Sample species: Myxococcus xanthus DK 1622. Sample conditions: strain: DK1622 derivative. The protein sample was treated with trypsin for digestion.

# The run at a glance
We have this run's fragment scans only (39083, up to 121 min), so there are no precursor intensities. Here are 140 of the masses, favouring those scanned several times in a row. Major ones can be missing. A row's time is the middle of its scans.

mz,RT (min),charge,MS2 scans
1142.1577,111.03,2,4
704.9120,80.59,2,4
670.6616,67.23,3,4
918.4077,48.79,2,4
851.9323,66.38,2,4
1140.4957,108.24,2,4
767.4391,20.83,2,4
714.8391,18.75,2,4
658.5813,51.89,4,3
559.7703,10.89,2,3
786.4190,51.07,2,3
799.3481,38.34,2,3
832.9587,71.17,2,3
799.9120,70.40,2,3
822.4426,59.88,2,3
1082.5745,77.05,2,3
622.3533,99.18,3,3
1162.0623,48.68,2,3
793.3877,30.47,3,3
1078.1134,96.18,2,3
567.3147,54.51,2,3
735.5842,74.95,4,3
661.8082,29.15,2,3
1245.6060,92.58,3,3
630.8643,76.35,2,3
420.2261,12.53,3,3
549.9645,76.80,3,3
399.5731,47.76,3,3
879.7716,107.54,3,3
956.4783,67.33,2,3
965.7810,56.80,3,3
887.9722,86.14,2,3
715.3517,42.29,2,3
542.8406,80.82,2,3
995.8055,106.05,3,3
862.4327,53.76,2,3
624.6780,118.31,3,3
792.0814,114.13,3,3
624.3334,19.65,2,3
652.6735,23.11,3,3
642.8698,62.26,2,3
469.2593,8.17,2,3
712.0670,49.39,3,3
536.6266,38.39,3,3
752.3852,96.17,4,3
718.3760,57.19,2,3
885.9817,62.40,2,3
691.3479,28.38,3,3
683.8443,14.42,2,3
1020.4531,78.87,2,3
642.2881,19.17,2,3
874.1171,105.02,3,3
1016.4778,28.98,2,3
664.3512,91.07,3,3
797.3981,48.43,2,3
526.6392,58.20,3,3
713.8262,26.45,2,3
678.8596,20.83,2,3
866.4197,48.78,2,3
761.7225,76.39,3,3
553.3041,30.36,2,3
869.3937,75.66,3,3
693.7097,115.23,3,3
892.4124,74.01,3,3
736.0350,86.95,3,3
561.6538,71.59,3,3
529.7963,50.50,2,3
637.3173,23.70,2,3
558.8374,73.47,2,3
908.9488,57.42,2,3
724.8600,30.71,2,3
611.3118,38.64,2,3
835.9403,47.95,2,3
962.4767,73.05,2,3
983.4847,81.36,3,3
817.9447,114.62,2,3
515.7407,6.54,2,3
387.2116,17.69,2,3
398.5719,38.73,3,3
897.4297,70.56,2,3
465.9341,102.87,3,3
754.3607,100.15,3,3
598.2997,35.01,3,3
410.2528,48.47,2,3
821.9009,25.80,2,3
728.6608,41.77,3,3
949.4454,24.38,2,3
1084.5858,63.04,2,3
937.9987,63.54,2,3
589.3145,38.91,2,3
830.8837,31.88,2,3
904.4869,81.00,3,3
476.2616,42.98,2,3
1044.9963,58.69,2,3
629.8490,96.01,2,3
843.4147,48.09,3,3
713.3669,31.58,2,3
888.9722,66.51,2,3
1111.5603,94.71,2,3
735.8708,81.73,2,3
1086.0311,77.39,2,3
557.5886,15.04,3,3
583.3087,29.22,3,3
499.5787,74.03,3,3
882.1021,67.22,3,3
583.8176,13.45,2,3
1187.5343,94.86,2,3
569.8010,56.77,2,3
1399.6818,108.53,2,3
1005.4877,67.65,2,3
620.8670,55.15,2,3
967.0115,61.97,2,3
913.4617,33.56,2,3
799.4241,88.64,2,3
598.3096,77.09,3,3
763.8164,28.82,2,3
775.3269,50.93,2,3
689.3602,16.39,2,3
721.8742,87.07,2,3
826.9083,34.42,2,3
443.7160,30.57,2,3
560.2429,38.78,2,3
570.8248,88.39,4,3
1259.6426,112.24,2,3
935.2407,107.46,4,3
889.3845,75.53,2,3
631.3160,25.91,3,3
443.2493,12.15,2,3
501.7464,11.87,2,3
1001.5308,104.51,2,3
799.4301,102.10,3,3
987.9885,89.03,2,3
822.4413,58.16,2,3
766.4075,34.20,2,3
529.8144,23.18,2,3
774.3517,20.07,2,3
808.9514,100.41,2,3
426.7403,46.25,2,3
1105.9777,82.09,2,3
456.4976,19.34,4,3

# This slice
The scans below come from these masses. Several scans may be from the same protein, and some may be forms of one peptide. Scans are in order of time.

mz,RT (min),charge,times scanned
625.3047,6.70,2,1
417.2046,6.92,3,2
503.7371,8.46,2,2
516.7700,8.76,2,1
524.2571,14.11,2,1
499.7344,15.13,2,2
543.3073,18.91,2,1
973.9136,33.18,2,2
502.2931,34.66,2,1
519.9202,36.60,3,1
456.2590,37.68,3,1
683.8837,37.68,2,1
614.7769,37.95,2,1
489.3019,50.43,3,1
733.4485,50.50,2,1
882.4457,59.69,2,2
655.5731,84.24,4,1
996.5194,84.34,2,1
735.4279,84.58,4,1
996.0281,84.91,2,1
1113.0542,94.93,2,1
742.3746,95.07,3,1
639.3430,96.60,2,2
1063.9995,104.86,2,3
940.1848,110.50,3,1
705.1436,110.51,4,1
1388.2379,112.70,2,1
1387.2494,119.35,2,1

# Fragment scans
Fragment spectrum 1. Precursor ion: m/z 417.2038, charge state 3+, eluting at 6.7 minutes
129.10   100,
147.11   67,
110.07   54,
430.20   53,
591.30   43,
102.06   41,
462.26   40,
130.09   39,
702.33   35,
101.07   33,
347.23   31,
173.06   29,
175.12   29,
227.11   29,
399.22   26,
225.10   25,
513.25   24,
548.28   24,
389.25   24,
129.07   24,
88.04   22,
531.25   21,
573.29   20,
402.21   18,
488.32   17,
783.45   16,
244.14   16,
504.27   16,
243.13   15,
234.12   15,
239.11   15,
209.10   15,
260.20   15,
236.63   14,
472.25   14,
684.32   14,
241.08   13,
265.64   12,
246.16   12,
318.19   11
Fragment matches: 147.11 y1 +K, 260.20 y2 +L, 347.23 y3 +S, 462.26 y4 +D, 591.30 y5 +E, 244.14 b2 +SR, 430.20 b4 +GE, 531.25 b5 +T, 129.10 y1-H2O, 130.09 y1-NH3, 573.29 y5-H2O, 702.33 y6-NH3, 227.11 b2-NH3, 513.25 b5-H2O, 402.21 a4, 88.04 Imm-D, 101.07 Imm-Q, 102.06 Imm-E
Leading candidate: SRGETQEDSLK (prob. 99%)
Protein: Acetyltransferase, GNAT family (MXAN_6704, Q1CXQ2)

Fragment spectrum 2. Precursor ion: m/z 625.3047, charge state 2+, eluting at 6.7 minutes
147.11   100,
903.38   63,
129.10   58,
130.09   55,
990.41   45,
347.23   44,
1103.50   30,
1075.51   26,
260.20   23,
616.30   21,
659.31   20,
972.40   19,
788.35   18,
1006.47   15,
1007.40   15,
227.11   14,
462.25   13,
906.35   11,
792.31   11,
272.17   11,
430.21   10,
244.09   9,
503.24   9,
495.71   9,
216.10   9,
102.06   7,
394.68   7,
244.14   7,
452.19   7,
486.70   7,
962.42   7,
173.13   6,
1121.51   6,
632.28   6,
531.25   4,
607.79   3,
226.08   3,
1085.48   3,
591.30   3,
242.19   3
The same neutral mass as scan 1, in a different charge state and at about the same time. Recurring here: scan 1's b2, b4, b5, y1, y2, y3, y4 and y5.
Fragment matches: 147.11 y1 +K, 260.20 y2 +L, 347.23 y3 +S, 462.25 y4 +D, 591.30 y5 +E, 1006.47 y9, 244.14 b2 +SR, 430.21 b4 +GE, 531.25 b5 +T, 659.31 b6 +Q, 788.35 b7 +E, 394.68 b7(2+), 903.38 b8 +D, 452.19 b8(2+), 990.41 b9 +S, 495.71 b9(2+), 1103.50 b10 +L, 129.10 y1-H2O, 130.09 y1-NH3, 242.19 y2-H2O, 227.11 b2-NH3, 972.40 b9-H2O, 486.70 b9-H2O(2+), 1085.48 b10-H2O, 962.42 a9, 1075.51 a10, 616.30 precursor-H2O(2+), 102.06 Imm-E
Leading candidate: SRGETQEDSLK (prob. 99%)
Protein: Acetyltransferase, GNAT family (MXAN_6704, Q1CXQ2)
Probable co-eluting peptide: NETNC[+57.0215]EAC[+57.0215]PR, 2+, precursor 625.75. Ions: 244.09 b2, 272.17 y2, 503.24 y4, 632.28 y5, 792.31 y6, 906.35 y7, 1007.40 y8

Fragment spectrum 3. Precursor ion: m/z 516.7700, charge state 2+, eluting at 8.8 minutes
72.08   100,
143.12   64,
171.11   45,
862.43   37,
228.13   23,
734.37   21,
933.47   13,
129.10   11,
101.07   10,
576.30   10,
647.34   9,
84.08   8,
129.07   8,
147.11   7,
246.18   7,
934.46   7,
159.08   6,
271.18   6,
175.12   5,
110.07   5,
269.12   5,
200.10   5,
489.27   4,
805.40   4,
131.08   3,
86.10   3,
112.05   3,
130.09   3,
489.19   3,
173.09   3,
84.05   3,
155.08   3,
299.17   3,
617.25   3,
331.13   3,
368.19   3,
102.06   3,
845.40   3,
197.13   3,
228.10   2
Fragment matches: 147.11 y1 +K, 246.18 y2 +V, 489.27 y4 +NE, 576.30 y5 +S, 647.34 y6 +A, 734.37 y7 +S, 805.40 y8 +A, 862.43 y9 +G, 933.47 y10 +A, 171.11 b2 +VA, 228.13 b3 +G, 299.17 b4 +A, 129.10 y1-H2O, 130.09 y1-NH3, 845.40 y9-NH3, 368.19 b5-H2O, 143.12 a2, 271.18 a4, 101.07 AG-CO internal, 129.07 AG internal, 131.08 AS-CO internal, 159.08 AS internal, 200.10 AGA internal, 331.13 SNE internal, 72.08 Imm-V, 84.05 Imm-E-H2O, 84.08 Imm-K-NH3, 102.06 Imm-E
Leading candidate: VAGASASNEVK (prob. 99%)
Protein: Uncharacterized protein (MXAN_0816, Q1DE44)

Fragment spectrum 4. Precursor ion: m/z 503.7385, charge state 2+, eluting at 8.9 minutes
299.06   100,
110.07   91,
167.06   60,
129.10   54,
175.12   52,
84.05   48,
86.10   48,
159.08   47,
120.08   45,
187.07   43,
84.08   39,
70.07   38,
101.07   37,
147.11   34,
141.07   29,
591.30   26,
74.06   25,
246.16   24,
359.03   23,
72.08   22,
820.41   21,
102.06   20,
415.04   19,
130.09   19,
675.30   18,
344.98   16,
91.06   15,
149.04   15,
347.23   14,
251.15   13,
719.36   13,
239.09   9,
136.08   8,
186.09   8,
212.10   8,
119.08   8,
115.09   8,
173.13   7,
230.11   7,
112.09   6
Against scan 1, this peptide measures about 243.13 Da lighter. Recurring here: scan 1's y1, y3 and y5. Shifted by that mass: scan 1's b4 to 187.07 (b2 here).
Fragment matches: 147.11 y1 +K, 347.23 y3 +SL, 591.30 y5 +ED, 719.36 y6 +Q, 820.41 y7 +T, 187.07 b2 +GE, 129.10 y1-H2O, 130.09 y1-NH3, 159.08 a2, 74.06 Imm-T, 84.05 Imm-E-H2O, 84.08 Imm-K-NH3, 86.10 Imm-L/I, 101.07 Imm-Q, 102.06 Imm-E
Leading candidate: GETQEDSLK (prob. 99%)
Protein: Acetyltransferase, GNAT family (MXAN_6704, Q1CXQ2)

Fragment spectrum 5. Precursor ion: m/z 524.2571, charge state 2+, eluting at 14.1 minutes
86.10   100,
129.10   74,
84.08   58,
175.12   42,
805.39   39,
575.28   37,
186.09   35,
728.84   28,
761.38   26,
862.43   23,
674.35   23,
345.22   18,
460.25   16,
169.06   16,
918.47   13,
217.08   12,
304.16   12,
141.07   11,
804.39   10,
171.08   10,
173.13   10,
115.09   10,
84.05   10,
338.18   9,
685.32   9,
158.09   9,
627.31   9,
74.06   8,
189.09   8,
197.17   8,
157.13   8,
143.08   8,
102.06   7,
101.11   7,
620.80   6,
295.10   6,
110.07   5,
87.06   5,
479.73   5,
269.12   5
Fragment matches: 175.12 y1 +R, 345.22 y3 +AV, 460.25 y4 +D, 575.28 y5 +D, 674.35 y6 +V, 761.38 y7 +S, 862.43 y8 +T, 186.09 b2 +AN, 479.73 y9-H2O(2+), 169.06 b2-NH3, 269.12 b3-H2O, 158.09 a2, 74.06 Imm-T, 87.06 Imm-N
Leading candidate: ANTSVDDAVR (prob. 99%)
Protein: Uncharacterized protein (MXAN_0816, Q1DE44)

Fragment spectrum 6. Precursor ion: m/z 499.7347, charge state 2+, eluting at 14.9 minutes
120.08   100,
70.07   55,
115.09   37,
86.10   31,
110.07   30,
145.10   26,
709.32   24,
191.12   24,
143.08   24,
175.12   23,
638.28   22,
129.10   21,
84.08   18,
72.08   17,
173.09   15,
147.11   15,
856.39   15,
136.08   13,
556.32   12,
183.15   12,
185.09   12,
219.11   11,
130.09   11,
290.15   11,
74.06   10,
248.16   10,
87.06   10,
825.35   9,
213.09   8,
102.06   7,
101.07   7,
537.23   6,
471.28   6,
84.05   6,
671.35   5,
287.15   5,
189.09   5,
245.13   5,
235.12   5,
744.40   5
Fragment matches: 147.11 y1 +K, 248.16 y2 +T, 537.23 y4 +C[+57.0215]E, 638.28 y5 +T, 709.32 y6 +A, 856.39 y7 +F, 143.08 b2 +AA, 290.15 b3 +F, 129.10 y1-H2O, 130.09 y1-NH3, 115.09 a2, 74.06 Imm-T, 84.05 Imm-E-H2O, 84.08 Imm-K-NH3, 102.06 Imm-E, 120.08 Imm-F
Leading candidate: AAFATC[+57.0215]ETK (prob. 99%)
Protein: Social gliding motility protein Tgl (tgl, Q1D7T6)

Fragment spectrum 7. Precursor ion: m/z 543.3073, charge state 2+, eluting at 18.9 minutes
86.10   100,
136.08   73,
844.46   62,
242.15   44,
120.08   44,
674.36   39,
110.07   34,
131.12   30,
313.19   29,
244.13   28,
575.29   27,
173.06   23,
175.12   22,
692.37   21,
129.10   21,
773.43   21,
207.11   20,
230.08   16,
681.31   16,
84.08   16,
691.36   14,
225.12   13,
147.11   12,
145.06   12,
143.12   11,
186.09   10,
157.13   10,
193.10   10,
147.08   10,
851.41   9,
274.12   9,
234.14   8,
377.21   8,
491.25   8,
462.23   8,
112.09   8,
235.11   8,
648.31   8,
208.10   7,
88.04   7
Fragment matches: 175.12 y1 +R, 575.29 y6, 674.36 y7 +V, 773.43 y8 +V, 844.46 y9 +A, 242.15 b2 +LQ, 313.19 b3 +A, 225.12 b2-NH3, 145.06 SG internal, 186.09 GQ internal, 244.13 VSG internal, 86.10 Imm-L/I, 112.09 Imm-R-NH3
Leading candidate: LQAVVSGQGAR (prob. 99%)
Protein: Uncharacterized protein (MXAN_0816, Q1DE44)

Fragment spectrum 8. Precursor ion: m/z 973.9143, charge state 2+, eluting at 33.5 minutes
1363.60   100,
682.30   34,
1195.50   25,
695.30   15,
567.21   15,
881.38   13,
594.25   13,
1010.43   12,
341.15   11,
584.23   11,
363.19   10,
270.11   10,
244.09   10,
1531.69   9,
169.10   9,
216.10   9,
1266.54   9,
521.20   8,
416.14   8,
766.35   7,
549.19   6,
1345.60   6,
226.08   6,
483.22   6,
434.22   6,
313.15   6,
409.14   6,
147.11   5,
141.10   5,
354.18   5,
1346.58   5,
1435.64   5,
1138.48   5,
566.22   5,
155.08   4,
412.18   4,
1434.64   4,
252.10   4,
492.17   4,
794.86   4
Fragment matches: 147.11 y1 +K, 363.19 y3 +SE, 434.22 y4 +A, 594.25 y5 +C[+57.0215], 695.30 y6 +T, 881.38 y7 +W, 1010.43 y8 +E, 1138.48 y9 +Q, 1195.50 y10 +G, 1266.54 y11 +A, 1363.60 y12 +P, 682.30 y12(2+), 1434.64 y13 +A, 1531.69 y14 +P, 766.35 y14(2+), 794.86 y15(2+) +G, 244.09 b2 +NE, 416.14 b4 +N[+0.9840]G, 584.23 b6 +PA, 226.08 b2-H2O, 566.22 b6-H2O, 567.21 b6-NH3, 216.10 a2, 141.10 PA-CO internal, 155.08 GP internal, 169.10 PA internal, 270.11 N[+0.9840]GP internal, 341.15 N[+0.9840]GPA internal, 354.18 PAGQ internal, 483.22 PAGQE internal, 1435.64 y13 iso1
Leading candidate: NEN[+0.9840]GPAPAGQEWTC[+57.0215]ASEK (prob. 98%)
Protein: Lipoprotein (MXAN_6574, Q1CY27)

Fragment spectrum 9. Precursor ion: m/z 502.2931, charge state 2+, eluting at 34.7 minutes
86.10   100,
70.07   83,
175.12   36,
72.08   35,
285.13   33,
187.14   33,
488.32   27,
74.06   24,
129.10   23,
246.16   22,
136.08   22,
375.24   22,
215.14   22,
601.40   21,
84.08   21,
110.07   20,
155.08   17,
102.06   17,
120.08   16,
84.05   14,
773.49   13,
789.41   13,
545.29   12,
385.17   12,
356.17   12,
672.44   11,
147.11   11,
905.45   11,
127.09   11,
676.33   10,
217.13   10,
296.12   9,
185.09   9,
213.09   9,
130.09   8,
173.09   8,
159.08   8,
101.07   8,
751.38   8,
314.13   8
Fragment matches: 175.12 y1 +R, 375.24 y3 +VT, 488.32 y4 +I, 601.40 y5 +L, 672.44 y6 +A, 773.49 y7 +T, 213.09 b2-H2O, 314.13 b3-H2O, 385.17 b4-H2O, 102.06 a1, 72.08 Imm-V, 74.06 Imm-T, 84.05 Imm-E-H2O, 86.10 Imm-L/I
Leading candidate: ETTALIVTR (prob. 99%)
Protein: Uncharacterized protein (MXAN_0816, Q1DE44)

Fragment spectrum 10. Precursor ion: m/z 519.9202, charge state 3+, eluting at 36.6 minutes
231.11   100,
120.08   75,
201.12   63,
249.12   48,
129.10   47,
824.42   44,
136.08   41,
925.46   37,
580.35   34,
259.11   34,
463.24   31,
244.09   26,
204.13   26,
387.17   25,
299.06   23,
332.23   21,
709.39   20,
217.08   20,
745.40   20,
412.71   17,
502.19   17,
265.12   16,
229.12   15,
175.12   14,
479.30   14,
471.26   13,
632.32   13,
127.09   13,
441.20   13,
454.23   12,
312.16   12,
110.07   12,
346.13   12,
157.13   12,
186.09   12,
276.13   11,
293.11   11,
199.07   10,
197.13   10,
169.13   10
Fragment matches: none
Leading candidate: no reliable match

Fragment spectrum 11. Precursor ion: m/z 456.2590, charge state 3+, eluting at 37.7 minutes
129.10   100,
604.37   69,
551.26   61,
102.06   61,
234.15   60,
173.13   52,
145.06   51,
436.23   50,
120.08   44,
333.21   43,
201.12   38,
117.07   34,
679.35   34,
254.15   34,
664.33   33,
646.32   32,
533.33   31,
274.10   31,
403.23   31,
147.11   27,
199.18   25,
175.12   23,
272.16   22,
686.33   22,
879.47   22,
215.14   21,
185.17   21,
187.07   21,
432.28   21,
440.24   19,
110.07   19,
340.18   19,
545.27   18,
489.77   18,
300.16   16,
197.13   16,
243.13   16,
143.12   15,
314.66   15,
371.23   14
Fragment matches: 147.11 y1 +K, 234.15 y2 +S, 333.21 y3 +V, 432.28 y4 +V, 533.33 y5 +T, 604.37 y6 +A, 664.33 b6, 129.10 y1-H2O, 545.27 b5-H2O, 646.32 b6-H2O, 254.15 TVA-H2O internal, 272.16 TVA internal, 371.23 VATV internal, 102.06 Imm-E, 120.08 Imm-F
Leading candidate: KEGFTTVATVVSK (prob. 99%)
Protein: Acetyltransferase, GNAT family (MXAN_6704, Q1CXQ2)
Probable co-eluting peptide: SGELVTVKDGFGR, 3+, precursor 455.58. Ions: 145.06 b2, 175.12 y1, 274.10 b3, 436.23 y4, 551.26 y5, 679.35 y6, 879.47 y8

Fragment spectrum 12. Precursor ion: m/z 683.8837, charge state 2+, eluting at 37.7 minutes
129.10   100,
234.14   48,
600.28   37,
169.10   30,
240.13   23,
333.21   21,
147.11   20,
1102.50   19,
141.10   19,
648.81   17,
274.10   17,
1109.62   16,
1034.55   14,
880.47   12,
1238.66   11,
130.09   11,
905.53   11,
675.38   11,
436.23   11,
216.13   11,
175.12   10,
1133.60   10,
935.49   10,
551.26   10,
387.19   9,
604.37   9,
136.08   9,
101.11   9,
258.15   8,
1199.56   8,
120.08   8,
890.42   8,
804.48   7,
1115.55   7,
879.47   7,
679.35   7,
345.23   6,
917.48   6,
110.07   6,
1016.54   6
The same neutral mass as scan 11, in a different charge state and at about the same time. Shared peaks include scan 11's y1, y2, y3 and y6.
Fragment matches: 147.11 y1 +K, 234.14 y2 +S, 333.21 y3 +V, 604.37 y6 +ATV, 804.48 y8 +TV, 905.53 y9 +T, 1109.62 y11 +GF, 1238.66 y12 +E, 258.15 b2 +KE, 935.49 b9, 1034.55 b10 +V, 129.10 y1-H2O, 130.09 y1-NH3, 216.13 y2-H2O, 240.13 b2-H2O, 1016.54 b10-H2O, 101.11 a1, 120.08 Imm-F
Leading candidate: KEGFTTVATVVSK (prob. 99%)
Protein: Acetyltransferase, GNAT family (MXAN_6704, Q1CXQ2)
Probable co-eluting peptide: SGELVTVKDGFGR, 2+, precursor 682.86. Ions: 175.12 y1, 274.10 b3, 387.19 b4, 436.23 y4, 551.26 y5, 679.35 y6, 879.47 y8

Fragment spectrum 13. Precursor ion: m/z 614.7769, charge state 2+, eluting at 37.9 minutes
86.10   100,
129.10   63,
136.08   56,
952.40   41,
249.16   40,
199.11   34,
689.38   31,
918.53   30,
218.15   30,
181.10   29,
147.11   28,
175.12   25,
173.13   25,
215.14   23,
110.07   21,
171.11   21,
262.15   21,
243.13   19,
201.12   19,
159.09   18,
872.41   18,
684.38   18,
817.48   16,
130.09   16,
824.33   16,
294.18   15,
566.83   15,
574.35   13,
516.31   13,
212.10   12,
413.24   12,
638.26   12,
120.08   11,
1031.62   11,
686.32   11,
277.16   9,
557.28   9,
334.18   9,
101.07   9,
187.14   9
Fragment matches: 175.12 y1 +R, 262.15 y2 +S, 638.26 y5 +C[+57.0215]DT, 824.33 y6 +W, 952.40 y8 +GA, 277.16 b2 +LY, 334.18 b3 +G, 249.16 a2, 86.10 Imm-L/I, 136.08 Imm-Y, 159.09 Imm-W
Leading candidate: LYGAWC[+57.0215]DTSR (prob. 99%)
Protein: Uncharacterized protein (MXAN_0816, Q1DE44)

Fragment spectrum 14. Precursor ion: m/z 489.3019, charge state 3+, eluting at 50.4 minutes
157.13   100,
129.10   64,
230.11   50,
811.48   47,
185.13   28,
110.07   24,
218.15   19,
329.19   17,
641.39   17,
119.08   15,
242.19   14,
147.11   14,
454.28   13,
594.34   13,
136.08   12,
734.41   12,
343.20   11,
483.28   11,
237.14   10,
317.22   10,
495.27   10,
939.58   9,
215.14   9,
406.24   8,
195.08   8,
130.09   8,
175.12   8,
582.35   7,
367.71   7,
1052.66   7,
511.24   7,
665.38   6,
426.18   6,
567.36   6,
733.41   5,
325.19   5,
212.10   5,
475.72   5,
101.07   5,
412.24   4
Fragment matches: 147.11 y1 +K, 218.15 y2 +A, 317.22 y3 +V, 454.28 y4 +H, 567.36 y5 +I, 811.48 y7 +PF, 406.24 y7(2+), 939.58 y8 +K, 1052.66 y9 +L, 641.39 y11(2+) +TQ, 185.13 b2 +AL, 129.10 y1-H2O, 130.09 y1-NH3, 582.35 y10-NH3(2+), 157.13 a2, 212.10 TQ-H2O internal, 215.14 LT internal, 230.11 TQ internal, 237.14 HV internal, 242.19 LK internal, 325.19 LTQ-H2O internal, 343.20 LTQ internal, 495.27 PFIH internal, 594.34 PFIHV internal, 665.38 PFIHVA internal, 101.07 Imm-Q, 110.07 Imm-H
Leading candidate: ALTQLKPFIHVAK (prob. 99%)
Protein: Acetyltransferase, GNAT family (MXAN_6704, Q1CXQ2)

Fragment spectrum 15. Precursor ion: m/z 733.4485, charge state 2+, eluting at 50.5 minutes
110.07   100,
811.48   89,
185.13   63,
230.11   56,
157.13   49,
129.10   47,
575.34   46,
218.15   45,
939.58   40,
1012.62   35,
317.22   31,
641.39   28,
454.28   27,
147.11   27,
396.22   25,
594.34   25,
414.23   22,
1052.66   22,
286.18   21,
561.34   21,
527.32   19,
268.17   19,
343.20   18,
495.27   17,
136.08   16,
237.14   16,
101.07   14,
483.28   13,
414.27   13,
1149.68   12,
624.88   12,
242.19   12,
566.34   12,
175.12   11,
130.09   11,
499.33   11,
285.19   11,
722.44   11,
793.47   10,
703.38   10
The same neutral mass as scan 14, in a different charge state and at about the same time. Shared peaks include that scan's y1, y2, y3, y4, y7, y8, y9 and y11(2+).
Fragment matches: 147.11 y1 +K, 218.15 y2 +A, 317.22 y3 +V, 454.28 y4 +H, 811.48 y7 +PFI, 939.58 y8 +K, 1052.66 y9 +L, 641.39 y11(2+) +TQ, 185.13 b2 +AL, 286.18 b3 +T, 527.32 b5 +QL, 1012.62 b9, 1149.68 b10 +H, 575.34 b10(2+), 624.88 b11(2+) +V, 129.10 y1-H2O, 130.09 y1-NH3, 268.17 b3-H2O, 396.22 b4-H2O, 157.13 a2, 499.33 a5, 230.11 TQ internal, 237.14 HV internal, 242.19 LK internal, 343.20 LTQ internal, 495.27 PFIH internal, 594.34 PFIHV internal, 101.07 Imm-Q, 110.07 Imm-H
Leading candidate: ALTQLKPFIHVAK (prob. 99%)
Protein: Acetyltransferase, GNAT family (MXAN_6704, Q1CXQ2)

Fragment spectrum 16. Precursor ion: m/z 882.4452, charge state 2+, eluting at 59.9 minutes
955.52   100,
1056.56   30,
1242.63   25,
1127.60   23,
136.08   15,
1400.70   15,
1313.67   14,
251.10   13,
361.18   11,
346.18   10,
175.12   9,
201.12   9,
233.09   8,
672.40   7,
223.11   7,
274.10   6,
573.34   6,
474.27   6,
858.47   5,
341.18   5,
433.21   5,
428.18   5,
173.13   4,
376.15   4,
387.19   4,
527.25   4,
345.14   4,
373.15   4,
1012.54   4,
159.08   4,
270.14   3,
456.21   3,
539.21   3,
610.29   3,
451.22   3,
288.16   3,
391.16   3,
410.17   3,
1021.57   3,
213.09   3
Fragment matches: 175.12 y1 +R, 361.18 y3 +GE, 573.34 y5 +VI, 672.40 y6 +V, 858.47 y8 +GE, 955.52 y9 +P, 1056.56 y10 +T, 1127.60 y11 +A, 1242.63 y12 +D, 1313.67 y13 +A, 1400.70 y14 +S, 251.10 b2 +YS, 451.22 b4 +LS, 233.09 b2-H2O, 346.18 b3-H2O, 433.21 b4-H2O, 223.11 a2, 159.08 SA internal, 173.13 SL-CO internal, 201.12 SL internal, 270.14 ATP internal, 274.10 SAD internal, 288.16 SLS internal, 345.14 SADA internal, 387.19 LSAD internal, 136.08 Imm-Y
Leading candidate: YSLSADATPGEVVIGER (prob. 99%)
Protein: Lipoprotein (MXAN_6574, Q1CY27)

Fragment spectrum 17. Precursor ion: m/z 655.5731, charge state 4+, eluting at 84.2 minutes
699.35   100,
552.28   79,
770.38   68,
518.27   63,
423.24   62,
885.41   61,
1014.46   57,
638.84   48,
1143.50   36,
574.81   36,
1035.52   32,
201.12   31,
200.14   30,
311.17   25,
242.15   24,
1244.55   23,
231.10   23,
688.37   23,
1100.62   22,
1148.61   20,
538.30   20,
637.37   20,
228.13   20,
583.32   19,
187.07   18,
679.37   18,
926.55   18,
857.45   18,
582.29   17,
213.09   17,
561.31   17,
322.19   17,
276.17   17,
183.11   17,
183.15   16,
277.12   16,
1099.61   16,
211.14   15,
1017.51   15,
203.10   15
Fragment matches: 276.17 y2 +TR, 423.24 y3 +F, 552.28 y4 +E, 699.35 y5 +F, 770.38 y6 +A, 885.41 y7 +D, 1014.46 y8 +E, 1143.50 y9 +E, 1244.55 y10 +T, 228.13 b2 +NL, 1035.52 b10, 518.27 b10(2+), 1148.61 b11 +I, 574.81 b11(2+), 638.84 b12(2+) +Q, 688.37 b13(2+) +V, 1017.51 b10-H2O, 679.37 b13-H2O(2+), 200.14 a2, 183.11 VT-H2O internal, 187.07 DA internal, 201.12 VT internal, 203.10 TE-CO internal, 213.09 TE-H2O internal, 231.10 TE internal, 242.15 IQ internal, 277.12 FE internal
Leading candidate: NLHKDALDGAIQVTEEDAFEFTR (prob. 99%)
Protein: Cysteine synthase (cysK, Q1DC00)

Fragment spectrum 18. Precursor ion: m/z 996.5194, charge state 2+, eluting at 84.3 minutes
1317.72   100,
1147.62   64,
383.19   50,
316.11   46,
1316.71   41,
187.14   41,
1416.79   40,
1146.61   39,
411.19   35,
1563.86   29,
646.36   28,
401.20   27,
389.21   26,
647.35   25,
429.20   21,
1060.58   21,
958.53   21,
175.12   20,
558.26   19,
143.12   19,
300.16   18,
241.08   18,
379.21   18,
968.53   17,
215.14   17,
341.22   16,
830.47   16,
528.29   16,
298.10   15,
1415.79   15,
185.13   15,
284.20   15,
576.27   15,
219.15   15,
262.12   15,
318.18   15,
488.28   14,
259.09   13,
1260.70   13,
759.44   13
Fragment matches: none
Leading candidate: unassigned

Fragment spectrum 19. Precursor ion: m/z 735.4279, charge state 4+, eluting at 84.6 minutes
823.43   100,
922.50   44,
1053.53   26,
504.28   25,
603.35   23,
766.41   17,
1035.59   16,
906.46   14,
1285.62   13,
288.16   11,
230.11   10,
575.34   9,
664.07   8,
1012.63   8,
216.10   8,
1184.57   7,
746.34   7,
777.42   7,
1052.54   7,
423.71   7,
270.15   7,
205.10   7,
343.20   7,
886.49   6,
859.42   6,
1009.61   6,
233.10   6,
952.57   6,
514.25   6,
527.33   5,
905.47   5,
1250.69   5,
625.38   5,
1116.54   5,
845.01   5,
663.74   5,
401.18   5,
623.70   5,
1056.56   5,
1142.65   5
Fragment matches: 504.28 y4, 603.35 y5 +V, 766.41 y6 +Y, 823.43 y7 +G, 922.50 y8 +V, 1035.59 y9 +L, 1142.65 y20(2+), 1012.63 b9, 575.34 b10(2+) +H, 845.01 b15(2+), 952.57 b17(2+) +SQ, 905.47 y8-NH3, 216.10 QS internal, 230.11 TQ internal, 343.20 LTQ internal
Leading candidate: ALTQLKPFIHVAKLQSQLVGYVTVER (prob. 90%)
Protein: Acetyltransferase, GNAT family (MXAN_6704, Q1CXQ2)

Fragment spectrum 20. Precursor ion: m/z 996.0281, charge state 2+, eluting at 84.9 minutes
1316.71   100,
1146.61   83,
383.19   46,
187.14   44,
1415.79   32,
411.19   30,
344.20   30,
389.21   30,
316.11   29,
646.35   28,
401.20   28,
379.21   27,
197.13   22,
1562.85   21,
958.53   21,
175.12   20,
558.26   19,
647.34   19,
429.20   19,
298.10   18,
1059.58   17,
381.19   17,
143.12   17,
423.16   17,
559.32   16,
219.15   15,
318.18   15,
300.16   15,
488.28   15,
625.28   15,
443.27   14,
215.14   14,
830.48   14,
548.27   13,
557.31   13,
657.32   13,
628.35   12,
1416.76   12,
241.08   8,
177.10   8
Fragment matches: 389.21 y3 +NQK, 488.28 y4 +V, 559.32 y5 +A, 646.35 y6 +S, 830.48 y8 +AL, 958.53 y10 +GA, 1059.58 y11 +T, 1146.61 y12 +S, 1316.71 y14 +GI, 1415.79 y15 +V, 1562.85 y16 +F, 316.11 b3 +EEG, 429.20 b4 +I, 628.35 y6-H2O, 241.08 b2-H2O, 298.10 b3-H2O, 411.19 b4-H2O, 558.26 b5-H2O, 657.32 b6-H2O, 401.20 a4, 300.16 EGI internal, 318.18 GIF internal
Leading candidate: EEGIFVGISTGAALSAVNQK (prob. 99%)
Protein: Cysteine synthase (cysK, Q1DC00)

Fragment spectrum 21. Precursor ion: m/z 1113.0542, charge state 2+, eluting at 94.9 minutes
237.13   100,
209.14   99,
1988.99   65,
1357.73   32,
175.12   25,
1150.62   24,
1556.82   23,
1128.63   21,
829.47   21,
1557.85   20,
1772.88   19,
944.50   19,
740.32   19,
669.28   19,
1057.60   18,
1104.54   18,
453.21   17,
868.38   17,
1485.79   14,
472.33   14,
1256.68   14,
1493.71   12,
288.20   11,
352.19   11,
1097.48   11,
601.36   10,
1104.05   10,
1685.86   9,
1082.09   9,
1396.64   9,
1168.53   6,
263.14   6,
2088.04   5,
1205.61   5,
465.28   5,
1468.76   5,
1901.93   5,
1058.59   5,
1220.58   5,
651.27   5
Fragment matches: 175.12 y1 +R, 288.20 y2 +L, 472.33 y4 +AL, 601.36 y5 +E, 829.47 y7 +EV, 944.50 y8 +D, 1057.60 y9 +L, 1128.63 y10 +A, 1256.68 y11 +Q, 1357.73 y12 +T, 1485.79 y13 +Q, 1556.82 y14 +A, 1685.86 y15 +E, 1772.88 y16 +S, 1901.93 y17 +E, 1988.99 y18 +S, 2088.04 y19 +V, 237.13 b2 +HV, 453.21 b4 +SE, 669.28 b6 +SE, 740.32 b7 +A, 868.38 b8 +Q, 1097.48 b10 +TQ, 1168.53 b11 +A, 1396.64 b13 +LD, 1468.76 y13-NH3, 651.27 b6-H2O, 209.14 a2, 1104.05 precursor-H2O(2+), 1104.54 precursor-NH3(2+)
Leading candidate: HVSESEAQTQALDEVEALLR (prob. 99%)
Protein: Uncharacterized protein (MXAN_0816, Q1DE44)

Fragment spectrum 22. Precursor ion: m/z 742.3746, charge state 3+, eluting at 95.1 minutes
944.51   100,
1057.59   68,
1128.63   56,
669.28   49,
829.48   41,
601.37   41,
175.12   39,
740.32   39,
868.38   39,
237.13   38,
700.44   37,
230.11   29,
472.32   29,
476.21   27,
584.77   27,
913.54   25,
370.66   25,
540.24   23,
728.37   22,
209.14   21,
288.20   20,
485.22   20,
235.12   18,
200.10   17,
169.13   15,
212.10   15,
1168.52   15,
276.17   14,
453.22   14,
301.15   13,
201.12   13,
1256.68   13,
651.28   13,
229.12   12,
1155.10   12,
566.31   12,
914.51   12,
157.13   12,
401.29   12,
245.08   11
The same neutral mass as scan 21, at another charge and at about the same time. The peaks in common include that scan's y2, y4, y5, y7, y8, y9, y10 and y11.
Fragment matches: 175.12 y1 +R, 288.20 y2 +L, 401.29 y3 +L, 472.32 y4 +A, 601.37 y5 +E, 700.44 y6 +V, 829.48 y7 +E, 944.51 y8 +D, 1057.59 y9 +L, 1128.63 y10 +A, 1256.68 y11 +Q, 237.13 b2 +HV, 540.24 b5 +SES, 669.28 b6 +E, 740.32 b7 +A, 370.66 b7(2+), 868.38 b8 +Q, 485.22 b9(2+) +T, 1168.52 b11 +QA, 584.77 b11(2+), 651.28 b6-H2O, 476.21 b9-H2O(2+), 209.14 a2, 200.10 AQ internal, 201.12 LD-CO internal, 212.10 QT-H2O internal, 229.12 LD internal, 230.11 QT internal, 245.08 DE internal, 301.15 AQT internal
Leading candidate: HVSESEAQTQALDEVEALLR (prob. 99%)
Protein: Uncharacterized protein (MXAN_0816, Q1DE44)

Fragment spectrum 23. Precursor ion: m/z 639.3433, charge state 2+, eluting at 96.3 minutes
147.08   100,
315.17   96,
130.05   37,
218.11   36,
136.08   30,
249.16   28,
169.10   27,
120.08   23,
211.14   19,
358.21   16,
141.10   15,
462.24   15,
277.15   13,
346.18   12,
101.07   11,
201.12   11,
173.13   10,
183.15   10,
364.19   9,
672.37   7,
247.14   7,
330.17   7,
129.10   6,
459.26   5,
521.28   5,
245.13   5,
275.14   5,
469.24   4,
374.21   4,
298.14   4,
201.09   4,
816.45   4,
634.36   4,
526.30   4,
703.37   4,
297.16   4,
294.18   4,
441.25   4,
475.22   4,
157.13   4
Fragment matches: 147.08 y1 +Q, 218.11 y2 +A, 315.17 y3 +P, 462.24 y4 +F, 672.37 y6 +PL, 277.15 b2 +YL, 364.19 b3 +S, 703.37 b6 +IEP, 816.45 b7 +L, 130.05 y1-NH3, 201.09 y2-NH3, 297.16 y3-H2O, 298.14 y3-NH3, 346.18 b3-H2O, 459.26 b4-H2O, 249.16 a2, 141.10 PA-CO internal, 169.10 PA internal, 173.13 LS-CO internal, 183.15 PL-CO internal, 201.12 LS internal, 211.14 PL internal, 245.13 FP internal, 330.17 SIE internal, 358.21 PLF internal, 526.30 PLFPA internal, 101.07 Imm-Q, 120.08 Imm-F, 136.08 Imm-Y
Leading candidate: YLSIEPLFPAQ (prob. 99%)
Protein: Cysteine synthase (cysK, Q1DC00)

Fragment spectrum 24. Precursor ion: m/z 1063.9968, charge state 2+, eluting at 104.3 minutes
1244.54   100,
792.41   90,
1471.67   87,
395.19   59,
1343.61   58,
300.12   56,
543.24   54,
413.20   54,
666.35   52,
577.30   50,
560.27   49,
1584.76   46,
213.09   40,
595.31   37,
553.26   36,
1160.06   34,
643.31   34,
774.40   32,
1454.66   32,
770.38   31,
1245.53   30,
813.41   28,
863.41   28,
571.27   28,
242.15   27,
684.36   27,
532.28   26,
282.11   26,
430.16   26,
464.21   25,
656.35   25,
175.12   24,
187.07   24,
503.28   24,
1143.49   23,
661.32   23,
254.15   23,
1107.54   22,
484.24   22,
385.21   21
Compared with scan 17, the neutral mass is about 492.28 Da lighter. Shared peaks include scan 17's y6, y9 and y10. Moved by the same mass: that scan's b10 to 543.24 (b6 here).
Fragment matches: 175.12 y1 +R, 770.38 y6, 1143.49 y9 +EED, 1244.54 y10 +T, 1343.61 y11 +V, 1471.67 y12 +Q, 1584.76 y13 +I, 187.07 b2 +DA, 543.24 b6, 1454.66 y12-NH3, 242.15 GAI internal
Leading candidate: DALDGAIQVTEEDAFEFTR (prob. 90%)
Protein: Cysteine synthase (cysK, Q1DC00)

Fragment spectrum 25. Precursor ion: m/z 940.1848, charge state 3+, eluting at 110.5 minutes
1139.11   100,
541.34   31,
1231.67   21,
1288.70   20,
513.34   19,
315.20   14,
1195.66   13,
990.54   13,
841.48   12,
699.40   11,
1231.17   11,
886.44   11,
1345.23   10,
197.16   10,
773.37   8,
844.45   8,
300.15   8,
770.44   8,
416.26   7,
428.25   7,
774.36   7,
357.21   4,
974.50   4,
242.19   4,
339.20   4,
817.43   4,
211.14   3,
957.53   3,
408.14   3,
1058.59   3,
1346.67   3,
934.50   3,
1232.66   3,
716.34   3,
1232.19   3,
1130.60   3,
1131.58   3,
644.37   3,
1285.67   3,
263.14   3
Fragment matches: 416.26 y4, 644.37 y6 +VE, 844.45 y8 +AE, 957.53 y9 +L, 990.54 y18(2+), 1139.11 y21(2+) +PAE, 1195.66 y22(2+) +L, 1231.17 y23(2+) +A, 1288.70 y24(2+) +D, 1345.23 y25(2+) +L, 242.19 b2 +KL, 357.21 b3 +D, 428.25 b4 +A, 541.34 b5 +L, 1130.60 y21-NH3(2+), 339.20 b3-H2O, 513.34 a5, 211.14 LP internal, 300.15 LDA internal, 1231.67 y23(2+) iso1
Leading candidate: KLDALPAELRPEQASQLLAEVEGALR picked at isotope +1 (prob. 90%)
Protein: Uncharacterized protein (MXAN_0816, Q1DE44)

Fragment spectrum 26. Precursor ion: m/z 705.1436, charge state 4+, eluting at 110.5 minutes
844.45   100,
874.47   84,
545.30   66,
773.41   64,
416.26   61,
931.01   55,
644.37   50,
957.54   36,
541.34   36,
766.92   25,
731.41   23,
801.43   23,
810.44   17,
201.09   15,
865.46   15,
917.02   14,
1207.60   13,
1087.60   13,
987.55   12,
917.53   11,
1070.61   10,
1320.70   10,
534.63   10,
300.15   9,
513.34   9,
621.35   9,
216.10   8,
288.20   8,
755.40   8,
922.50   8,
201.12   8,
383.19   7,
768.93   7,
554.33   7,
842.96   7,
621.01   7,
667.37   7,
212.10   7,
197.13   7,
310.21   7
Fragment matches: 288.20 y2 +LR, 416.26 y4 +GA, 545.30 y5 +E, 644.37 y6 +V, 773.41 y7 +E, 844.45 y8 +A, 957.54 y9 +L, 541.34 b5, 554.33 b10(2+), 667.37 b12(2+) +PE, 731.41 b13(2+) +Q, 766.92 b14(2+) +A, 810.44 b15(2+) +S, 874.47 b16(2+) +Q, 931.01 b17(2+) +L, 621.01 b17(3+), 987.55 b18(2+) +L, 1087.60 b20(2+) +AE, 801.43 b22(3+) +VE, 755.40 y7-H2O, 865.46 b16-H2O(2+), 922.50 b17-NH3(2+), 513.34 a5, 201.09 AE internal, 216.10 SQ internal, 300.15 LDA internal, 621.35 b17(3+) iso1
Leading candidate: KLDALPAELRPEQASQLLAEVEGALR (prob. 99%)
Protein: Uncharacterized protein (MXAN_0816, Q1DE44)

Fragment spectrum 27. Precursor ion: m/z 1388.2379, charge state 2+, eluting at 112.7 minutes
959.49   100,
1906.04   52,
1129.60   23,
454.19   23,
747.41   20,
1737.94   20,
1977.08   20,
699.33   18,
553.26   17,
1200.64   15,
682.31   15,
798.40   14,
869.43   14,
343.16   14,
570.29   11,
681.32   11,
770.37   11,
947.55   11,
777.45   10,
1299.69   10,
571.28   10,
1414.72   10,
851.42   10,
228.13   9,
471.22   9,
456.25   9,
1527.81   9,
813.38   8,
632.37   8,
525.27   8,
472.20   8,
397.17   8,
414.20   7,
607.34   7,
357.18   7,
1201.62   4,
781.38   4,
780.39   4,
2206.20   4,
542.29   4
Fragment matches: 2206.20 y22, 228.13 b2 +QV, 343.16 b3 +D, 414.20 b4 +A, 471.22 b5 +G, 570.29 b6 +V, 699.33 b7 +E, 798.40 b8 +V, 869.43 b9 +A, 397.17 b4-NH3, 454.19 b5-NH3, 553.26 b6-NH3, 681.32 b7-H2O, 682.31 b7-NH3, 780.39 b8-H2O, 781.38 b8-NH3, 851.42 b9-H2O, 542.29 a6, 357.18 AGVE internal
Leading candidate: QVDAGVEVAPAPVLDVAGLPNDLM[+15.9949]AAVK (prob. 85%)
Protein: a variant or close relative of Acetyltransferase, GNAT family (MXAN_6704, Q1CXQ2)

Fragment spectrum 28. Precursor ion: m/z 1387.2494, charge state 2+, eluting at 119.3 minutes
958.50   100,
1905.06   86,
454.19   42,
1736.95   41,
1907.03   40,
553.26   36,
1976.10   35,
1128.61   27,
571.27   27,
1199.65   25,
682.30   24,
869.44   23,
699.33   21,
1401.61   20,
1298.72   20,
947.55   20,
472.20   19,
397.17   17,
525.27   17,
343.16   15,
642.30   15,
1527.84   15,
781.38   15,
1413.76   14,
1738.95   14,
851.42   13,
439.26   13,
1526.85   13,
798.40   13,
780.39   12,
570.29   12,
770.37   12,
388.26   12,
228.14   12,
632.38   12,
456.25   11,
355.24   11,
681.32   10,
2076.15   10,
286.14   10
Fragment matches: 388.26 y4, 632.38 y6 +LM, 958.50 y9 +PND, 1128.61 y11 +GL, 1199.65 y12 +A, 1298.72 y13 +V, 1413.76 y14 +D, 1736.95 y17 +PIL, 1905.06 y19 +PA, 1976.10 y20 +A, 228.14 b2 +QV, 343.16 b3 +D, 570.29 b6 +AGV, 699.33 b7 +E, 798.40 b8 +V, 869.44 b9 +A, 397.17 b4-NH3, 454.19 b5-NH3, 553.26 b6-NH3, 681.32 b7-H2O, 682.30 b7-NH3, 780.39 b8-H2O, 781.38 b8-NH3, 851.42 b9-H2O, 286.14 VDA internal, 439.26 PILD internal
Leading candidate: QVDAGVEVAPAPILDVAGLPNDLMAAVK (prob. 99%)
Protein: Acetyltransferase, GNAT family (MXAN_6704, Q1CXQ2)

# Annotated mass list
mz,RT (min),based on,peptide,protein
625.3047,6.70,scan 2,SRGETQEDSLK,"Acetyltransferase, GNAT family (Q1CXQ2)"
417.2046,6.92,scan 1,SRGETQEDSLK,"Acetyltransferase, GNAT family (Q1CXQ2)"
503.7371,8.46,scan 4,GETQEDSLK,"Acetyltransferase, GNAT family (Q1CXQ2)"
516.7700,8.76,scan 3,VAGASASNEVK,Uncharacterized protein (Q1DE44)
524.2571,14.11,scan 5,ANTSVDDAVR,Uncharacterized protein (Q1DE44)
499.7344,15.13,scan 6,AAFATC[+57.0215]ETK,tgl
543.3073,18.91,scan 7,LQAVVSGQGAR,Uncharacterized protein (Q1DE44)
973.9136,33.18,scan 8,NEN[+0.9840]GPAPAGQEWTC[+57.0215]ASEK,Lipoprotein (Q1CY27)
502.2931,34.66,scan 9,ETTALIVTR,Uncharacterized protein (Q1DE44)
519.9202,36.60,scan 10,unknown,-
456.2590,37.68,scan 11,KEGFTTVATVVSK,"Acetyltransferase, GNAT family (Q1CXQ2)"
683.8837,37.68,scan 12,KEGFTTVATVVSK,"Acetyltransferase, GNAT family (Q1CXQ2)"
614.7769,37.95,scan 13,LYGAWC[+57.0215]DTSR,Uncharacterized protein (Q1DE44)
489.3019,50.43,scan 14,ALTQLKPFIHVAK,"Acetyltransferase, GNAT family (Q1CXQ2)"
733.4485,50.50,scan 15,ALTQLKPFIHVAK,"Acetyltransferase, GNAT family (Q1CXQ2)"
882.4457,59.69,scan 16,YSLSADATPGEVVIGER,Lipoprotein (Q1CY27)
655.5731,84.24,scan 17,NLHKDALDGAIQVTEEDAFEFTR,cysK
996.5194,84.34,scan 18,unknown,-
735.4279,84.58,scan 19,ALTQLKPFIHVAKLQSQLVGYVTVER,"Acetyltransferase, GNAT family (Q1CXQ2)"
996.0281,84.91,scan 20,EEGIFVGISTGAALSAVNQK,cysK
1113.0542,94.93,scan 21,HVSESEAQTQALDEVEALLR,Uncharacterized protein (Q1DE44)
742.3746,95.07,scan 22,HVSESEAQTQALDEVEALLR,Uncharacterized protein (Q1DE44)
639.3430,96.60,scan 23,YLSIEPLFPAQ,cysK
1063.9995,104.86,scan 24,DALDGAIQVTEEDAFEFTR,cysK
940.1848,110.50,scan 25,KLDALPAELRPEQASQLLAEVEGALR picked at isotope +1,Uncharacterized protein (Q1DE44)
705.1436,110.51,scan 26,KLDALPAELRPEQASQLLAEVEGALR,Uncharacterized protein (Q1DE44)
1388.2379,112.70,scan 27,QVDAGVEVAPAPVLDVAGLPNDLM[+15.9949]AAVK,"a variant or close relative of Acetyltransferase, GNAT family (Q1CXQ2)"
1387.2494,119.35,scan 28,QVDAGVEVAPAPILDVAGLPNDLMAAVK,"Acetyltransferase, GNAT family (Q1CXQ2)"

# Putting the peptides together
- Scans 1, 2, 4, 11, 12, 14, 15, 19, 27 and 28: 7 peptides of Acetyltransferase, GNAT family (MXAN_6704, Q1CXQ2) or of its close relatives.
- Scans 3, 5, 7, 9, 13, 21, 22, 25 and 26: 7 peptides of Uncharacterized protein (MXAN_0816, Q1DE44). These scans cover residues 41-51, 161-169, 353-363, 405-440, 574-583 and 609-628 of its 796 residues.
- Scans 8 and 16: 2 peptides of Lipoprotein (MXAN_6574, Q1CY27). These scans cover residues 112-129 and 455-471 of its 513 residues.
- Scans 17, 20, 23 and 24: 4 peptides of Cysteine synthase (cysK, Q1DC00). These scans cover residues 229-251, 256-275 and 296-306 of its 306 residues.